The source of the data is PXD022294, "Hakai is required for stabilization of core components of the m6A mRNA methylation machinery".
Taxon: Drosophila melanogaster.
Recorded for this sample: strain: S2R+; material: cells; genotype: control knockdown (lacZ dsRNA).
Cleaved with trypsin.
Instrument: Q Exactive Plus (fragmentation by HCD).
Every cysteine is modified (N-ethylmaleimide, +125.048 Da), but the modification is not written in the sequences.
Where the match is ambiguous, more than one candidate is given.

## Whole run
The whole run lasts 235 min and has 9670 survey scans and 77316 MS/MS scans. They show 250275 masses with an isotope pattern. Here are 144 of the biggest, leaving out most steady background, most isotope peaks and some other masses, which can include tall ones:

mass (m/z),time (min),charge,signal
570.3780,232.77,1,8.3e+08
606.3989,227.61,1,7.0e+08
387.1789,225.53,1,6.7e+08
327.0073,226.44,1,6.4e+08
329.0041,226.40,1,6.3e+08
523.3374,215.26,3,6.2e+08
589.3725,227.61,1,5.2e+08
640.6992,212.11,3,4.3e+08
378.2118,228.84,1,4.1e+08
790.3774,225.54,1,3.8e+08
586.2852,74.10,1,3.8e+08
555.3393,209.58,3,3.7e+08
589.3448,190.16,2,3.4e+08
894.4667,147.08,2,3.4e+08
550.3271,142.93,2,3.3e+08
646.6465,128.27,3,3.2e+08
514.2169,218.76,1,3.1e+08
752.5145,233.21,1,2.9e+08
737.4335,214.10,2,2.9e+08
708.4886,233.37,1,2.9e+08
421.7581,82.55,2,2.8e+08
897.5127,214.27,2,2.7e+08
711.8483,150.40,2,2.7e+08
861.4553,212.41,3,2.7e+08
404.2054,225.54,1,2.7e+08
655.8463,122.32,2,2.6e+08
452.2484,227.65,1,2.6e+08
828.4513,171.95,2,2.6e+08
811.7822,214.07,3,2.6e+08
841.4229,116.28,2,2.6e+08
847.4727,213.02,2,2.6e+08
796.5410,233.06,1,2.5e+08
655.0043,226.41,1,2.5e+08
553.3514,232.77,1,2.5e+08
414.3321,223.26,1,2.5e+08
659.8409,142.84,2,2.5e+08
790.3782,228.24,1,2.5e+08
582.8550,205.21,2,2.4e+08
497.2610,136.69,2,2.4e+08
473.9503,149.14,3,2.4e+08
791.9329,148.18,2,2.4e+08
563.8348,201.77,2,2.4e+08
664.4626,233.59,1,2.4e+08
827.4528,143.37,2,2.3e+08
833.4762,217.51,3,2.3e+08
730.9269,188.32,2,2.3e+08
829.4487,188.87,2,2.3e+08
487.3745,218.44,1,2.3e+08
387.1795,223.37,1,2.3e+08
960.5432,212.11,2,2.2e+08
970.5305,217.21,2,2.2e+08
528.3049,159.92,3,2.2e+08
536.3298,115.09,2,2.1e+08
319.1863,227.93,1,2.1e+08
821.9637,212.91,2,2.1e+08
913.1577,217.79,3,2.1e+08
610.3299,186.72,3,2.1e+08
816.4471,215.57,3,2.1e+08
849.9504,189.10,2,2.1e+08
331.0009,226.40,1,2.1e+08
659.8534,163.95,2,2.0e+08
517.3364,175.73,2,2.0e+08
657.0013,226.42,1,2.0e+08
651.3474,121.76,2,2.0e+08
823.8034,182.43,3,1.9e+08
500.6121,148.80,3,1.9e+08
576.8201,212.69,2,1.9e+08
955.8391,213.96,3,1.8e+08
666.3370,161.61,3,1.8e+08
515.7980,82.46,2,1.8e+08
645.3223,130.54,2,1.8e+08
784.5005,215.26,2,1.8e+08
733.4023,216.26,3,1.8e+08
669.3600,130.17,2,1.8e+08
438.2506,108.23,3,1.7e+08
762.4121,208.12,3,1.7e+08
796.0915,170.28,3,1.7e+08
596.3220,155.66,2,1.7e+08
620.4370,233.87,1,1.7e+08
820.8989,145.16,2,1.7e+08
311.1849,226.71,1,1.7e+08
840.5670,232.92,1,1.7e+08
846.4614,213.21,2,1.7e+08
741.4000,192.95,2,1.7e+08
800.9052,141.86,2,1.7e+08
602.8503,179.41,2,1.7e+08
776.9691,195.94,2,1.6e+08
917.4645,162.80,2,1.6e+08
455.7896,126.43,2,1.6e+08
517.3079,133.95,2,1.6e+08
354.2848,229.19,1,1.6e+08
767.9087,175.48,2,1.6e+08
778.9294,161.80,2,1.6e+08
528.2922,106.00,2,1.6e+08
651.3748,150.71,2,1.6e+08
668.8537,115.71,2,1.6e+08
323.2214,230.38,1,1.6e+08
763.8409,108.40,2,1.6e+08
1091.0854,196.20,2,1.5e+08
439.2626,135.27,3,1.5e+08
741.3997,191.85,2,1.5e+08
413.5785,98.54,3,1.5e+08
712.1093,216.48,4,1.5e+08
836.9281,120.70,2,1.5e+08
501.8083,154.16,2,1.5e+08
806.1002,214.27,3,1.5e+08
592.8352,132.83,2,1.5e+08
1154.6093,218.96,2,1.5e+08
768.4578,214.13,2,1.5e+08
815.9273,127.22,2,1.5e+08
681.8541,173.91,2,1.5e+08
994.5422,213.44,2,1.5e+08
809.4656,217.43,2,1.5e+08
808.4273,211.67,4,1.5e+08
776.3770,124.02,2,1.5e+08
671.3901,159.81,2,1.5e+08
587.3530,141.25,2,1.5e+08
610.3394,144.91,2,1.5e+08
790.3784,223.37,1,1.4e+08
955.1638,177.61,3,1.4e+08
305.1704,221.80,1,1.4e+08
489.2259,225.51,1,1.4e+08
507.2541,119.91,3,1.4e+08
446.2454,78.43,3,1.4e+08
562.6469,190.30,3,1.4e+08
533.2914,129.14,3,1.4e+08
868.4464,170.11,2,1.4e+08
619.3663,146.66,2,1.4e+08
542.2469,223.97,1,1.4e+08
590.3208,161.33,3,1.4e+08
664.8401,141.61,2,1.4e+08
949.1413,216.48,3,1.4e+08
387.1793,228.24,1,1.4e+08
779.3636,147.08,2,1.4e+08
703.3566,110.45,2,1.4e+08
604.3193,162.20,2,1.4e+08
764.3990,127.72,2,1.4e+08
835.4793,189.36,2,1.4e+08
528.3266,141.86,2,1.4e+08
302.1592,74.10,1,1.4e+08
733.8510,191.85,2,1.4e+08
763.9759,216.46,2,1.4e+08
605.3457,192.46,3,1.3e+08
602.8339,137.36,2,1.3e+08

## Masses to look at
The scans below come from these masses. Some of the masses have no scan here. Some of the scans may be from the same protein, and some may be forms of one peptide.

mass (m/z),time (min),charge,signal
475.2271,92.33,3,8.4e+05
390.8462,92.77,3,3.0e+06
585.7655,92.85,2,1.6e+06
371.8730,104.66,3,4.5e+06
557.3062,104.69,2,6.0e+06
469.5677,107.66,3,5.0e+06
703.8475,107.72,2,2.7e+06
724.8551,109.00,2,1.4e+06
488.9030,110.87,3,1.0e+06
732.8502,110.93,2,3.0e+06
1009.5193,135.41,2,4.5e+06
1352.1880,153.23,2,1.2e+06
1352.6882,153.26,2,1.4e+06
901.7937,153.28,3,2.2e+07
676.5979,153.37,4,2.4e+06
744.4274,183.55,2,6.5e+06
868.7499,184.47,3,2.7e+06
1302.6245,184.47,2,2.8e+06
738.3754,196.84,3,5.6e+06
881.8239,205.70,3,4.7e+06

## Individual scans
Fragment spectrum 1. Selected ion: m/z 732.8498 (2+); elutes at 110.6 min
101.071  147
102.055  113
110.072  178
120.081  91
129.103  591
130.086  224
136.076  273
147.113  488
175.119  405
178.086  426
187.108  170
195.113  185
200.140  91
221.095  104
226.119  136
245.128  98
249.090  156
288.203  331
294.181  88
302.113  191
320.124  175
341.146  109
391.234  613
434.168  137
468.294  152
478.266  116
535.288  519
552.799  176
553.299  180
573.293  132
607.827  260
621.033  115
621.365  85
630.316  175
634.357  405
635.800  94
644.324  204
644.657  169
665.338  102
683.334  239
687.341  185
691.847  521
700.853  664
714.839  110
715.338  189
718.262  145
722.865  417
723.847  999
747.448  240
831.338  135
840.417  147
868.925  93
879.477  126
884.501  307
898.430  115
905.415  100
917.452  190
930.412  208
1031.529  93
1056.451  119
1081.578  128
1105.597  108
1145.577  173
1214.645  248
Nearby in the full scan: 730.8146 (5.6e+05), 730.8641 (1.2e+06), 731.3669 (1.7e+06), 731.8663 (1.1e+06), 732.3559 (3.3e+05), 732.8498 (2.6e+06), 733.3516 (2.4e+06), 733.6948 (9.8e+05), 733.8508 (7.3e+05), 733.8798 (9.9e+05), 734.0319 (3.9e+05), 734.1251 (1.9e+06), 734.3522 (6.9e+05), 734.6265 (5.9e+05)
Suggested sequence: [Acetyl]-YNNM[Oxidation]HIVGSPFK
ID confidence: strong
Not ruled out: none found
From: Filamin-A (cher, Q9VEN1)
Annotated peaks: y1 147.113 | y2 294.181 | y3 391.234 | y4 478.266 | y5 535.288 | y6 634.357 | y7 747.448 | y8 884.501 | y9 1031.529 | y10 1145.577 | y10^2 573.293 | y11^2 630.316 | b2 320.124 | b3 434.168 | b5 718.262 | b7 930.412 | y1-H2O 129.103 | y1-NH3 130.086 | y10-CH4SO 1081.578 | b2-H2O 302.113 | b9-H2O 1056.451 | a1 178.086 | p-CH4SO^2 700.853 | p-H2O^2 723.847 | internal-PF 245.128 | imm. H 110.072 | imm. F 120.081 | imm. Y 136.076

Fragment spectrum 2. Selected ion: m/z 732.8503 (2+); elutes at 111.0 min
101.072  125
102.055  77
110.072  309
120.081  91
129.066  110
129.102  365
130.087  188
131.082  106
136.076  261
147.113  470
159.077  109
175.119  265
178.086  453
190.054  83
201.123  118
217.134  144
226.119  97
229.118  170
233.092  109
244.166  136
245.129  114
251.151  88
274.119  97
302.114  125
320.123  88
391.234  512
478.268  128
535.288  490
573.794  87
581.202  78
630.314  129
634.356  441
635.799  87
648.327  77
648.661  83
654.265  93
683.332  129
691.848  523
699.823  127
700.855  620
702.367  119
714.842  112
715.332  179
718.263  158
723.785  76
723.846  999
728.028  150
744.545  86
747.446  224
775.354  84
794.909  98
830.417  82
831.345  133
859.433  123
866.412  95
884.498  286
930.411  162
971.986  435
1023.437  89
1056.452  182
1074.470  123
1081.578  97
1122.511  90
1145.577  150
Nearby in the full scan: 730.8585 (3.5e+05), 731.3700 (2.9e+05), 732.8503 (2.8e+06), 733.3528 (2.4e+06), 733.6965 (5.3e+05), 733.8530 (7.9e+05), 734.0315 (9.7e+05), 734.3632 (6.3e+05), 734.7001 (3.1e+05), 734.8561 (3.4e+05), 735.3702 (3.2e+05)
The same precursor as scan 1 and at about the same time. The peaks in common include scan 1's y3, y4, y5, y6, y7, y8, y10 and y11^2.
Suggested sequence: [Acetyl]-YNNM[Oxidation]HIVGSPFK
ID confidence: strong
Not ruled out: none found
From: Filamin-A (cher, Q9VEN1)
Annotated peaks: y1 147.113 | y3 391.234 | y4 478.268 | y5 535.288 | y6 634.356 | y7 747.446 | y8 884.498 | y10 1145.577 | y11^2 630.314 | b2 320.123 | b4 581.202 | b5 718.263 | b6 831.345 | b7 930.411 | b9 1074.470 | y1-H2O 129.102 | y1-NH3 130.087 | y10-CH4SO 1081.578 | b2-H2O 302.114 | b5-CH4SO 654.265 | b7-CH4SO 866.412 | b9-H2O 1056.452 | a1 178.086 | p-CH4SO^2 700.855 | p-H2O^2 723.846 | internal-PF-CO 217.134 | internal-PF 245.129 | internal-HI 251.151 | imm. H 110.072 | imm. F 120.081 | imm. Y 136.076

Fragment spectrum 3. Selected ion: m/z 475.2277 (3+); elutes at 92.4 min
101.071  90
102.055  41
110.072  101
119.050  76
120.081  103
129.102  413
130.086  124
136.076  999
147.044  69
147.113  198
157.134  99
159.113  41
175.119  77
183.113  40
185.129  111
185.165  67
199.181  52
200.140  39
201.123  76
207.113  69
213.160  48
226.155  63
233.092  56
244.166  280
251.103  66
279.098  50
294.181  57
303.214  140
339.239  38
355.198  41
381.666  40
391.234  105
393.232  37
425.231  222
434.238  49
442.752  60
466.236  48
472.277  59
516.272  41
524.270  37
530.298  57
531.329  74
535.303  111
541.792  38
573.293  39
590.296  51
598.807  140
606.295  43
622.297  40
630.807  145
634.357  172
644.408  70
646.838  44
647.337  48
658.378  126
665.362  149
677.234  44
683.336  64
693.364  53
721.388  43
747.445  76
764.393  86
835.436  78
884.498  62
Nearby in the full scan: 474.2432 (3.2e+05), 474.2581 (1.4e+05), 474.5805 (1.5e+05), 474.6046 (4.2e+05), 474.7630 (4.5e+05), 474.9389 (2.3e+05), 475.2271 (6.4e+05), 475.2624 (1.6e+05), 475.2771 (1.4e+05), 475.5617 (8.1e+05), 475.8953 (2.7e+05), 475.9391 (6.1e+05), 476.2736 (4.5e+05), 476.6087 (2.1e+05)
Against scan 1, the neutral mass is about 41.02 Da lighter. Recurring here: scan 1's y1, y2, y3, y6, y7, y8 and y10^2. Shifted by that mass: that scan's b2 to 279.098, b5 to 677.234.
Suggested sequence: YN[Deamidated]NM[Oxidation]HIVGSPFK
ID confidence: very strong
Not ruled out: none found
From: Filamin-A (cher, Q9VEN1)
Annotated peaks: y1 147.113 | y2 294.181 | y3 391.234 | y6 634.357 | y7 747.445 | y8 884.498 | y8^2 442.752 | y9^2 516.272 | y10^2 573.293 | y11^2 630.807 | b2 279.098 | b5 677.234 | y1-H2O 129.102 | y1-NH3 130.086 | y8-NH3^2 434.238 | y11-CH4SO^2 598.807 | y11-NH3^2 622.297 | a2 251.103 | internal-IV-CO 185.165 | internal-IV 213.160 | imm. H 110.072 | imm. F 120.081 | imm. Y 136.076

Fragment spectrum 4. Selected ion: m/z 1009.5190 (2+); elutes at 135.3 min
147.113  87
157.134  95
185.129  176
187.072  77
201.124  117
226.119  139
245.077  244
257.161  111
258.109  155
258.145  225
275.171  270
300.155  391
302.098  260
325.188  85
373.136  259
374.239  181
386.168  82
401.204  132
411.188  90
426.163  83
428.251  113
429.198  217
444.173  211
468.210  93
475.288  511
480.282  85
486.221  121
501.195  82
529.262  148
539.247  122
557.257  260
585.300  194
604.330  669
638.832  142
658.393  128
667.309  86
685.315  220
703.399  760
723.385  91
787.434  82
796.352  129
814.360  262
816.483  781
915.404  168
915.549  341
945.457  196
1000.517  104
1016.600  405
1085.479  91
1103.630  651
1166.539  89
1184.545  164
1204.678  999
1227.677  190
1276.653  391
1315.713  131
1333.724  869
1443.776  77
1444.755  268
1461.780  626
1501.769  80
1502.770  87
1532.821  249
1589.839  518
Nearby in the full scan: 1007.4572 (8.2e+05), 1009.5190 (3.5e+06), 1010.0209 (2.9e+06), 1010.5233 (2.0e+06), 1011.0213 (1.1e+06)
Suggested sequence: LADEGAQETSTVIVETVQK
ID confidence: very strong
Not ruled out: none found
From: Filamin-A (cher, Q9VEN1)
Annotated peaks: y1 147.113 | y2 275.171 | y3 374.239 | y4 475.288 | y5 604.330 | y6 703.399 | y7 816.483 | y8 915.549 | y9 1016.600 | y10 1103.630 | y11 1204.678 | y12 1333.724 | y13 1461.780 | y14 1532.821 | y15 1589.839 | b2 185.129 | b3 300.155 | b4 429.198 | b5 486.221 | b6 557.257 | b7 685.315 | b8 814.360 | b9 915.404 | y2-H2O 257.161 | y2-NH3 258.145 | y12-H2O 1315.713 | y13-H2O 1443.776 | y13-NH3 1444.755 | b4-H2O 411.188 | b5-H2O 468.210 | b6-H2O 539.247 | b7-H2O 667.309 | b8-H2O 796.352 | b11-H2O 1085.479 | b12-H2O 1184.545 | a2 157.134 | a4 401.204 | a6 529.262 | p-H2O^2 1000.517 | internal-AD 187.072 | internal-TV 201.124 | internal-DE 245.077 | internal-QE 258.109 | internal-DEG 302.098 | internal-ADEG 373.136 | internal-EGAQ 386.168

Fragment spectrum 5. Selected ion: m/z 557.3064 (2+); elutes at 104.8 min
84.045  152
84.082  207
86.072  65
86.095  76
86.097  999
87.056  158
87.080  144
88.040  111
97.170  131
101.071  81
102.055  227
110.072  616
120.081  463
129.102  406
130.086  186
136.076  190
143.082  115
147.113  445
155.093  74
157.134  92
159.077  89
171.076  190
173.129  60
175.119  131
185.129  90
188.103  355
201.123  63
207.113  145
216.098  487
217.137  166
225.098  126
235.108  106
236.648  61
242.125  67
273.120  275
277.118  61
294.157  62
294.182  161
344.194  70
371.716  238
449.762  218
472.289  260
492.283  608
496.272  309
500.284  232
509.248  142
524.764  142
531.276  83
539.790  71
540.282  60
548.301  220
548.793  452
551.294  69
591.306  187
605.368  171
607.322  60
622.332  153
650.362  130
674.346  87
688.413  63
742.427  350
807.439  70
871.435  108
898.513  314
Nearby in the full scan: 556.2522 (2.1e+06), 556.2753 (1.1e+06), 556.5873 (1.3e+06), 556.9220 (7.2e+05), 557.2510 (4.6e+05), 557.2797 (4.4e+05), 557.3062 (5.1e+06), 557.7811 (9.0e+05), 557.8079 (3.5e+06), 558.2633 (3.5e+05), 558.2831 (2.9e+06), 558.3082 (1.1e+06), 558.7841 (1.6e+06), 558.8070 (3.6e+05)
Suggested sequence: NTGVHLPTFK
ID confidence: very strong
Not ruled out: none found
From: Filamin-A (cher, Q9VEN1)
Annotated peaks: y1 147.113 | y2 294.182 | y4 492.283 | y5 605.368 | y6 742.427 | y6^2 371.716 | y8 898.513 | y8^2 449.762 | y9^2 500.284 | b2 216.098 | b3 273.120 | b5 509.248 | b6 622.332 | y1-H2O 129.102 | y1-NH3 130.086 | a1 87.056 | a2 188.103 | p-H2O^2 548.301 | p-NH3^2 548.793 | internal-TG 159.077 | internal-GVH 294.157 | imm. K-NH3 84.082 | imm. L/I 86.097 | imm. H 110.072 | imm. F 120.081

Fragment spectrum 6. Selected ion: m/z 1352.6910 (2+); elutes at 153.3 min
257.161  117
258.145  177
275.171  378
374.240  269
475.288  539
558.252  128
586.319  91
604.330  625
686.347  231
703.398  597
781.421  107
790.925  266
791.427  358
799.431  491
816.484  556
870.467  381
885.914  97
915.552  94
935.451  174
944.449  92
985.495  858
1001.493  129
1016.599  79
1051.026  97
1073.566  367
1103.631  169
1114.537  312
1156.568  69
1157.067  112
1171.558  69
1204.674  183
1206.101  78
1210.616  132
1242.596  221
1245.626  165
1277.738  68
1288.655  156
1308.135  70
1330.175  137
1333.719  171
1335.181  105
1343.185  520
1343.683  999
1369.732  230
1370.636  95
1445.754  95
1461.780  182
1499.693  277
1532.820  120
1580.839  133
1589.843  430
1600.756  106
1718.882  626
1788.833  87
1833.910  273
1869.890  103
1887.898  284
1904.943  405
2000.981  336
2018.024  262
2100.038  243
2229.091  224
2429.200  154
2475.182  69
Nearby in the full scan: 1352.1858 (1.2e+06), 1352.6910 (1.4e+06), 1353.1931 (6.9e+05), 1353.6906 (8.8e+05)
Suggested sequence: VNATGDKLADEGAQETSTVIVETVQK selected as M+1
ID confidence: very strong
Not ruled out: none found
From: Filamin-A (cher, Q9VEN1)
Annotated peaks: y2 275.171 | y3 374.240 | y4 475.288 | y5 604.330 | y6 703.398 | y7 816.484 | y8 915.552 | y9 1016.599 | y10 1103.631 | y11 1204.674 | y12 1333.719 | y13 1461.780 | y14 1532.820 | y15 1589.843 | y16 1718.882 | y17 1833.910 | y18 1904.943 | y19 2018.024 | y20^2 1073.566 | y24^2 1245.626 | b6 558.252 | b7 686.347 | b8 799.431 | b9 870.467 | b10 985.495 | b11 1114.537 | b12 1171.558 | b13 1242.596 | b15 1499.693 | b16 1600.756 | b18 1788.833 | b19 1887.898 | b19^2 944.449 | b20 2000.981 | b21 2100.038 | b22 2229.091 | b24 2429.200 | y2-NH3 258.145 | y5-H2O 586.319 | b8-H2O 781.421 | b18-H2O^2 885.914 | b19-H2O 1869.890 | b19-H2O^2 935.451 | b23-H2O^2 1156.568 | b23-NH3^2 1157.067 | b24-H2O^2 1206.101 | a3 257.161 | p-H2O^2 1343.185 | p-NH3^2 1343.683

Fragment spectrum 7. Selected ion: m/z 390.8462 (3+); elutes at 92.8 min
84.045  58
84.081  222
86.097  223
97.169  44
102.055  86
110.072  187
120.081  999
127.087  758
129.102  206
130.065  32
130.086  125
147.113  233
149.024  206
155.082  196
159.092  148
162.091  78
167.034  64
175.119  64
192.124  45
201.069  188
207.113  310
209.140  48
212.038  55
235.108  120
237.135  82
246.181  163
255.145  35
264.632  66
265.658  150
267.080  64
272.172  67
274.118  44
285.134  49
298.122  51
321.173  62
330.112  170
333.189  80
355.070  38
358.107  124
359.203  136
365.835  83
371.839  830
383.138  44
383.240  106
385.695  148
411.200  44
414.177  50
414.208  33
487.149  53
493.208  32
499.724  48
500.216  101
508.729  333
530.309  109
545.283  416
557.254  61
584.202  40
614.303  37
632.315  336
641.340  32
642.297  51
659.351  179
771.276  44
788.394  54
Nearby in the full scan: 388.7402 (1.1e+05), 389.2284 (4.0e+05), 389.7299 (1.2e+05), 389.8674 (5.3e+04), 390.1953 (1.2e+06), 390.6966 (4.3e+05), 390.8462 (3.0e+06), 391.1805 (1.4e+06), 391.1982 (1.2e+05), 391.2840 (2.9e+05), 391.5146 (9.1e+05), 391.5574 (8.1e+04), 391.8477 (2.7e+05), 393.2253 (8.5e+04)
Suggested sequence: GPCEEFHVK
ID confidence: very strong
Not ruled out: none found
From: Filamin-A (cher, Q9VEN1)
Annotated peaks: y1 147.113 | y2 246.181 | y3 383.240 | y3^2 192.124 | y4 530.309 | y4^2 265.658 | y5 659.351 | y6 788.394 | y7^2 508.729 | y8^2 557.254 | y8^3 371.839 | b2 155.082 | b3 383.138 | y1-H2O 129.102 | y1-NH3 130.086 | y5-H2O 641.340 | y5-H2O^2 321.173 | y6-H2O^2 385.695 | y7-H2O^2 499.724 | y7-NH3^2 500.216 | a2 127.087 | internal-HV-CO 209.140 | internal-HV 237.135 | internal-FH 285.134 | internal-CE-CO 330.112 | internal-CE 358.107 | internal-EFH 414.177 | internal-CEE 487.149 | internal-PCEE 584.202 | imm. E-H2O 84.045 | imm. K-NH3 84.081 | imm. E 102.055 | imm. H 110.072 | imm. F 120.081

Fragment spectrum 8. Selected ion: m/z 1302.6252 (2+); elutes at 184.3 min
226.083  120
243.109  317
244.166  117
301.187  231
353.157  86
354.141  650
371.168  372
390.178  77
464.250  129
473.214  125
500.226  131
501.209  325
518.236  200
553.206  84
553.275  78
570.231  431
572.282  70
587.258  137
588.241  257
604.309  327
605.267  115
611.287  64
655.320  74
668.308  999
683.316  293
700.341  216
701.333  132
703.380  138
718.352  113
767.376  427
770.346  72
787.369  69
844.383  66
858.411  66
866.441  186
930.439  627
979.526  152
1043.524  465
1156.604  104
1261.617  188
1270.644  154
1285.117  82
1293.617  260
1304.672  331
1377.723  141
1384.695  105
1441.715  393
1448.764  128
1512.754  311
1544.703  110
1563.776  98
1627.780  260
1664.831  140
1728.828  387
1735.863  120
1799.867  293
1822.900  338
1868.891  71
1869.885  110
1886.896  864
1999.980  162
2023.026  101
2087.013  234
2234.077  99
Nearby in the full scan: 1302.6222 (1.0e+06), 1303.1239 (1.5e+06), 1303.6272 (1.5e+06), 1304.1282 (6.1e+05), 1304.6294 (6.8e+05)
Suggested sequence: QNQFSISATDAGNNILYVGM[Oxidation]YGPK
ID confidence: very strong
Not ruled out: none found
From: Filamin-A (cher, Q9VEN1)
Annotated peaks: y2 244.166 | y3 301.187 | y4 464.250 | y5 611.287 | y6 668.308 | y7 767.376 | y8 930.439 | y9 1043.524 | y10 1156.604 | y11 1270.644 | y12 1384.695 | y13 1441.715 | y14 1512.754 | y15 1627.780 | y16 1728.828 | y17 1799.867 | y18 1886.896 | y19 1999.980 | y20 2087.013 | y21 2234.077 | b2 243.109 | b3 371.168 | b4 518.236 | b5 605.267 | b6 718.352 | y6-CH4SO 604.309 | y7-CH4SO 703.380 | y8-CH4SO 866.441 | y9-CH4SO 979.526 | y13-CH4SO 1377.723 | y15-CH4SO 1563.776 | y16-CH4SO 1664.831 | y17-CH4SO 1735.863 | y18-CH4SO 1822.900 | y18-H2O 1868.891 | y18-NH3 1869.885 | y20-CH4SO 2023.026 | b2-NH3 226.083 | b3-H2O 353.157 | b3-NH3 354.141 | b4-H2O 500.226 | b4-NH3 501.209 | b5-H2O 587.258 | b5-NH3 588.241 | b6-H2O 700.341 | b7-H2O 787.369 | b8-H2O 858.411 | b15-NH3 1544.703 | p-H2O^2 1293.617 | internal-NQF 390.178

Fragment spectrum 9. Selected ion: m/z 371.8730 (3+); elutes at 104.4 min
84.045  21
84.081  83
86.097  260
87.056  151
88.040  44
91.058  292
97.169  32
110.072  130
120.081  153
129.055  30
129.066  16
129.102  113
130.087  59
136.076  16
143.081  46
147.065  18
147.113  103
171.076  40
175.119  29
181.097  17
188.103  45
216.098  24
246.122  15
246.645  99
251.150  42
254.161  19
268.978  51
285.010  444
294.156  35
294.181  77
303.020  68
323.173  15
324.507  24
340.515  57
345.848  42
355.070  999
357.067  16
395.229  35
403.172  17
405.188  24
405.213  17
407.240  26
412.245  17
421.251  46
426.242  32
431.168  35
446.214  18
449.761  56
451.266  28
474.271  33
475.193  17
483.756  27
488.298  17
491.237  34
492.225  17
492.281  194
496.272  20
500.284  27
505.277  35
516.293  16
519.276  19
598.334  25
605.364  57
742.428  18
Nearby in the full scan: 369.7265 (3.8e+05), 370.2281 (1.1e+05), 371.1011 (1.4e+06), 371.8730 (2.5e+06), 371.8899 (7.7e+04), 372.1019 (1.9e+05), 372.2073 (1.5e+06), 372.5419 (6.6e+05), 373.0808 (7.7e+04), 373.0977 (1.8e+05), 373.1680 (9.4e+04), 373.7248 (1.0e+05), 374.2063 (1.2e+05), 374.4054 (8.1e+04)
The same neutral mass as scan 5, at another charge and at about the same time. Recurring here: scan 5's b2, y1, y2, y4, y5, y6, y8^2 and y9^2.
Suggested sequence: NTGVHLPTFK
ID confidence: very strong
Not ruled out: none found
From: Filamin-A (cher, Q9VEN1)
Annotated peaks: y1 147.113 | y2 294.181 | y3 395.229 | y4 492.281 | y4^2 246.645 | y5 605.364 | y6 742.428 | y7^2 421.251 | y8^2 449.761 | y9^2 500.284 | b2 216.098 | y1-H2O 129.102 | y1-NH3 130.087 | y4-H2O 474.271 | y7-H2O^2 412.245 | b5-H2O 491.237 | b5-NH3 492.225 | b5-H2O^2 246.122 | a1 87.056 | a2 188.103 | internal-GVH 294.156 | internal-GVHL 407.240 | imm. K-NH3 84.081 | imm. L/I 86.097 | imm. H 110.072 | imm. F 120.081

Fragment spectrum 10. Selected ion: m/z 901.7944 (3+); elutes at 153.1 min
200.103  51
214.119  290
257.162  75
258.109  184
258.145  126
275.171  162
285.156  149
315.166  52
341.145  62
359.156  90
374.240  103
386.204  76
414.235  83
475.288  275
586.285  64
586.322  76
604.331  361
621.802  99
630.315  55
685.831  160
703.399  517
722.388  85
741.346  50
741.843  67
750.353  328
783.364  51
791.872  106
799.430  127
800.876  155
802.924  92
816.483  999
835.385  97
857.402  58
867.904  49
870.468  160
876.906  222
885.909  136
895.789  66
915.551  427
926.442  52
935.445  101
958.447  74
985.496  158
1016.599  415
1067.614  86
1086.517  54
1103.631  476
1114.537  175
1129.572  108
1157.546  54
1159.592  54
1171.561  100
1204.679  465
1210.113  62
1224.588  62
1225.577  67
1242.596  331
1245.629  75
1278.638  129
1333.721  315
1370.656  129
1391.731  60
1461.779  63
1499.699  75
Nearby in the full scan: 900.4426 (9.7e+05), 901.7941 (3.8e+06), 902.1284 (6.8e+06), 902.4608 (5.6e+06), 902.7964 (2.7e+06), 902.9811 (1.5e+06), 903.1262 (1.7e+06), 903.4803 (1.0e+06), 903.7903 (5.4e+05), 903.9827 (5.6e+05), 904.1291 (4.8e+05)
Relative to scan 4, the neutral mass is about 685.34 Da heavier. The peaks in common include that scan's y6, y7, y8, y9, y10, y11, y12 and y13. Moved by the same mass: that scan's b2 to 870.468 (b9 here), b3 to 985.496 (b10 here), b4 to 1114.537 (b11 here), b5 to 1171.561 (b12 here), b6 to 1242.596 (b13 here).
Suggested sequence: VNATGDKLADEGAQETSTVIVETVQK
ID confidence: very strong
Not ruled out: none found
From: Filamin-A (cher, Q9VEN1)
Annotated peaks: y2 275.171 | y3 374.240 | y4 475.288 | y5 604.331 | y6 703.399 | y7 816.483 | y8 915.551 | y9 1016.599 | y10 1103.631 | y11 1204.679 | y12 1333.721 | y13 1461.779 | y22^2 1159.592 | y23^2 1210.113 | y24^2 1245.629 | b2 214.119 | b3 285.156 | b4 386.204 | b8 799.430 | b9 870.468 | b10 985.496 | b11 1114.537 | b12 1171.561 | b12^2 586.285 | b13 1242.596 | b13^2 621.802 | b14 1370.656 | b14^2 685.831 | b15 1499.699 | b15^2 750.353 | b16^2 800.876 | y2-NH3 258.145 | y5-H2O 586.322 | y13-H2O^2 722.388 | b13-H2O 1224.588 | b13-NH3 1225.577 | b15-H2O^2 741.346 | b15-NH3^2 741.843 | b16-H2O^2 791.872 | b17-H2O^2 835.385 | b18-H2O^2 885.909 | b19-H2O^2 935.445 | a3 257.162 | p-H2O^3 895.789 | internal-AQ 200.103 | internal-QE 258.109 | internal-QET-H2O 341.145 | internal-QET 359.156 | internal-GDKL 414.235

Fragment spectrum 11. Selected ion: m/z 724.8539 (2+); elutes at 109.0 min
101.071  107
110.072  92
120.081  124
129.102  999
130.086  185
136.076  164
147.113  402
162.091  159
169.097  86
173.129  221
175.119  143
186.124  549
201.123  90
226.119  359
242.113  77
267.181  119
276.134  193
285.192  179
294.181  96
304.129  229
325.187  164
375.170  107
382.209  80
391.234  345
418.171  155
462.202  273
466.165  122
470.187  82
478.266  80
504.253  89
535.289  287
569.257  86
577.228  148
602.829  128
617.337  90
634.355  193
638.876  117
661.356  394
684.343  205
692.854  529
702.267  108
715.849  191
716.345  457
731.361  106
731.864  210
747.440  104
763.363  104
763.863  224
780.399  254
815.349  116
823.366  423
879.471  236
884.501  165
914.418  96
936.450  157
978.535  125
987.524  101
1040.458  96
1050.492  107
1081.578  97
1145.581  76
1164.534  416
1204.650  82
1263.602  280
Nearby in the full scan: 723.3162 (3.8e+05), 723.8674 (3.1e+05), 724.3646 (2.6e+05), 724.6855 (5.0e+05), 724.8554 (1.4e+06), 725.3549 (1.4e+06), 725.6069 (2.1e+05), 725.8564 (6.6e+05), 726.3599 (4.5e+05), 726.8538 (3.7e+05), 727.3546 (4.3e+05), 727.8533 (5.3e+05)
Compared with scan 1, the neutral mass is about 15.99 Da lighter. The peaks in common include that scan's y2, y3, y4, y5, y6, y7, y8 and y10. Moved by the same mass: that scan's b2 to 304.129, b3 to 418.171, b5 to 702.267, b7 to 914.418.
Suggested sequence: [Delta:H(2)C(2)]-YNNM[Oxidation]HIVGSPFK
ID confidence: strong
Not ruled out: none found
From: Filamin-A (cher, Q9VEN1)
Annotated peaks: y1 147.113 | y2 294.181 | y3 391.234 | y4 478.266 | y5 535.289 | y6 634.355 | y7 747.440 | y8 884.501 | y10 1145.581 | b2 304.129 | b3 418.171 | b5 702.267 | b6 815.349 | b7 914.418 | y1-H2O 129.102 | y1-NH3 130.086 | y10-CH4SO 1081.578 | b9-H2O 1040.458 | b10-H2O^2 569.257 | a1 162.091 | a2 276.134 | p-CH4SO^2 692.854 | p-H2O^2 715.849 | p-NH3^2 716.345 | internal-GSP 242.113 | imm. H 110.072 | imm. F 120.081 | imm. Y 136.076

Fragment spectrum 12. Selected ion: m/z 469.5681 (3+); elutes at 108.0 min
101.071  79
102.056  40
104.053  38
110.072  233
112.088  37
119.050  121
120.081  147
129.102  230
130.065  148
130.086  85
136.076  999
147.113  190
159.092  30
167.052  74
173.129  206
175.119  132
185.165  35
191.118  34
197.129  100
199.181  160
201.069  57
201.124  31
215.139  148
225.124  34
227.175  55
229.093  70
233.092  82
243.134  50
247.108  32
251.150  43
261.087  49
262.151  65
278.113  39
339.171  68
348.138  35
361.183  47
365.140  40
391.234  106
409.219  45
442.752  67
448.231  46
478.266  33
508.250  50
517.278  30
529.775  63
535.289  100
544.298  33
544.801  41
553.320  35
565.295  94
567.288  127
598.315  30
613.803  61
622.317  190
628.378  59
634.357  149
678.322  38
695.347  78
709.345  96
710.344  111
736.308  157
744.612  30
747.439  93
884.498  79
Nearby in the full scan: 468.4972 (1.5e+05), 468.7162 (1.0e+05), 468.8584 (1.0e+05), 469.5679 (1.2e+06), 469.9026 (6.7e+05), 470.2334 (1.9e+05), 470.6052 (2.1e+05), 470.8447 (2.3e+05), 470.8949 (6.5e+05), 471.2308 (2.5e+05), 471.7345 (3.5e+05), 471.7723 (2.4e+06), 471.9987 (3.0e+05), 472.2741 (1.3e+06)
Relative to scan 3, the neutral mass is about 16.98 Da lighter. Recurring here: scan 3's y1, y3, y6, y7, y8 and y8^2. Shifted by that mass, divided by the ion's charge: that scan's y11^2 to 622.317.
Suggested sequence: YNNMHIVGSPFK
ID confidence: very strong
Not ruled out: none found
From: Filamin-A (cher, Q9VEN1)
Annotated peaks: y1 147.113 | y3 391.234 | y4 478.266 | y5 535.289 | y6 634.357 | y7 747.439 | y8 884.498 | y8^2 442.752 | y10^2 565.295 | y11^2 622.317 | b2 278.113 | y1-H2O 129.102 | y1-NH3 130.086 | y5-H2O 517.278 | y11-NH3^2 613.803 | b2-NH3 261.087 | internal-NN 229.093 | internal-HI 251.150 | imm. M 104.053 | imm. H 110.072 | imm. F 120.081 | imm. Y 136.076

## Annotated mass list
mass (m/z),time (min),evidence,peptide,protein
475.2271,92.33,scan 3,YN[Deamidated]NM[Oxidation]HIVGSPFK,cher
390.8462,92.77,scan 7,GPCEEFHVK,cher
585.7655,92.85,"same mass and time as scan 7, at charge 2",GPCEEFHVK,cher
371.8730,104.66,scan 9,NTGVHLPTFK,cher
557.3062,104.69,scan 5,NTGVHLPTFK,cher
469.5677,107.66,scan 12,YNNMHIVGSPFK,cher
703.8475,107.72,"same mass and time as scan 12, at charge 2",YNNMHIVGSPFK,cher
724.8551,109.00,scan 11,[Delta:H(2)C(2)]-YNNM[Oxidation]HIVGSPFK,cher
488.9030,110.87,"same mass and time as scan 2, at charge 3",[Acetyl]-YNNM[Oxidation]HIVGSPFK,cher
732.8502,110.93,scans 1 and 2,[Acetyl]-YNNM[Oxidation]HIVGSPFK,cher
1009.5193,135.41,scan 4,LADEGAQETSTVIVETVQK,cher
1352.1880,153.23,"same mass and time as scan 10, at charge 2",VNATGDKLADEGAQETSTVIVETVQK,cher
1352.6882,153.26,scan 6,VNATGDKLADEGAQETSTVIVETVQK selected as M+1,cher
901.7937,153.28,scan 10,VNATGDKLADEGAQETSTVIVETVQK,cher
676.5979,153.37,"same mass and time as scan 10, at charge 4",VNATGDKLADEGAQETSTVIVETVQK,cher
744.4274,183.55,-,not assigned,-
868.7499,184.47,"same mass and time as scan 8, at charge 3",QNQFSISATDAGNNILYVGM[Oxidation]YGPK,cher
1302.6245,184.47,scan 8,QNQFSISATDAGNNILYVGM[Oxidation]YGPK,cher
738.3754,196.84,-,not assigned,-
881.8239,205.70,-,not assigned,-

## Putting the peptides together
- Scans 1, 2, 3, 4, 5, 6, 7, 8, 9, 10, 11 and 12: 6 peptides of Filamin-A (cher, Q9VEN1). These scans cover residues 2065-2102, 2109-2118 and 2139-2171 of its 2210 residues.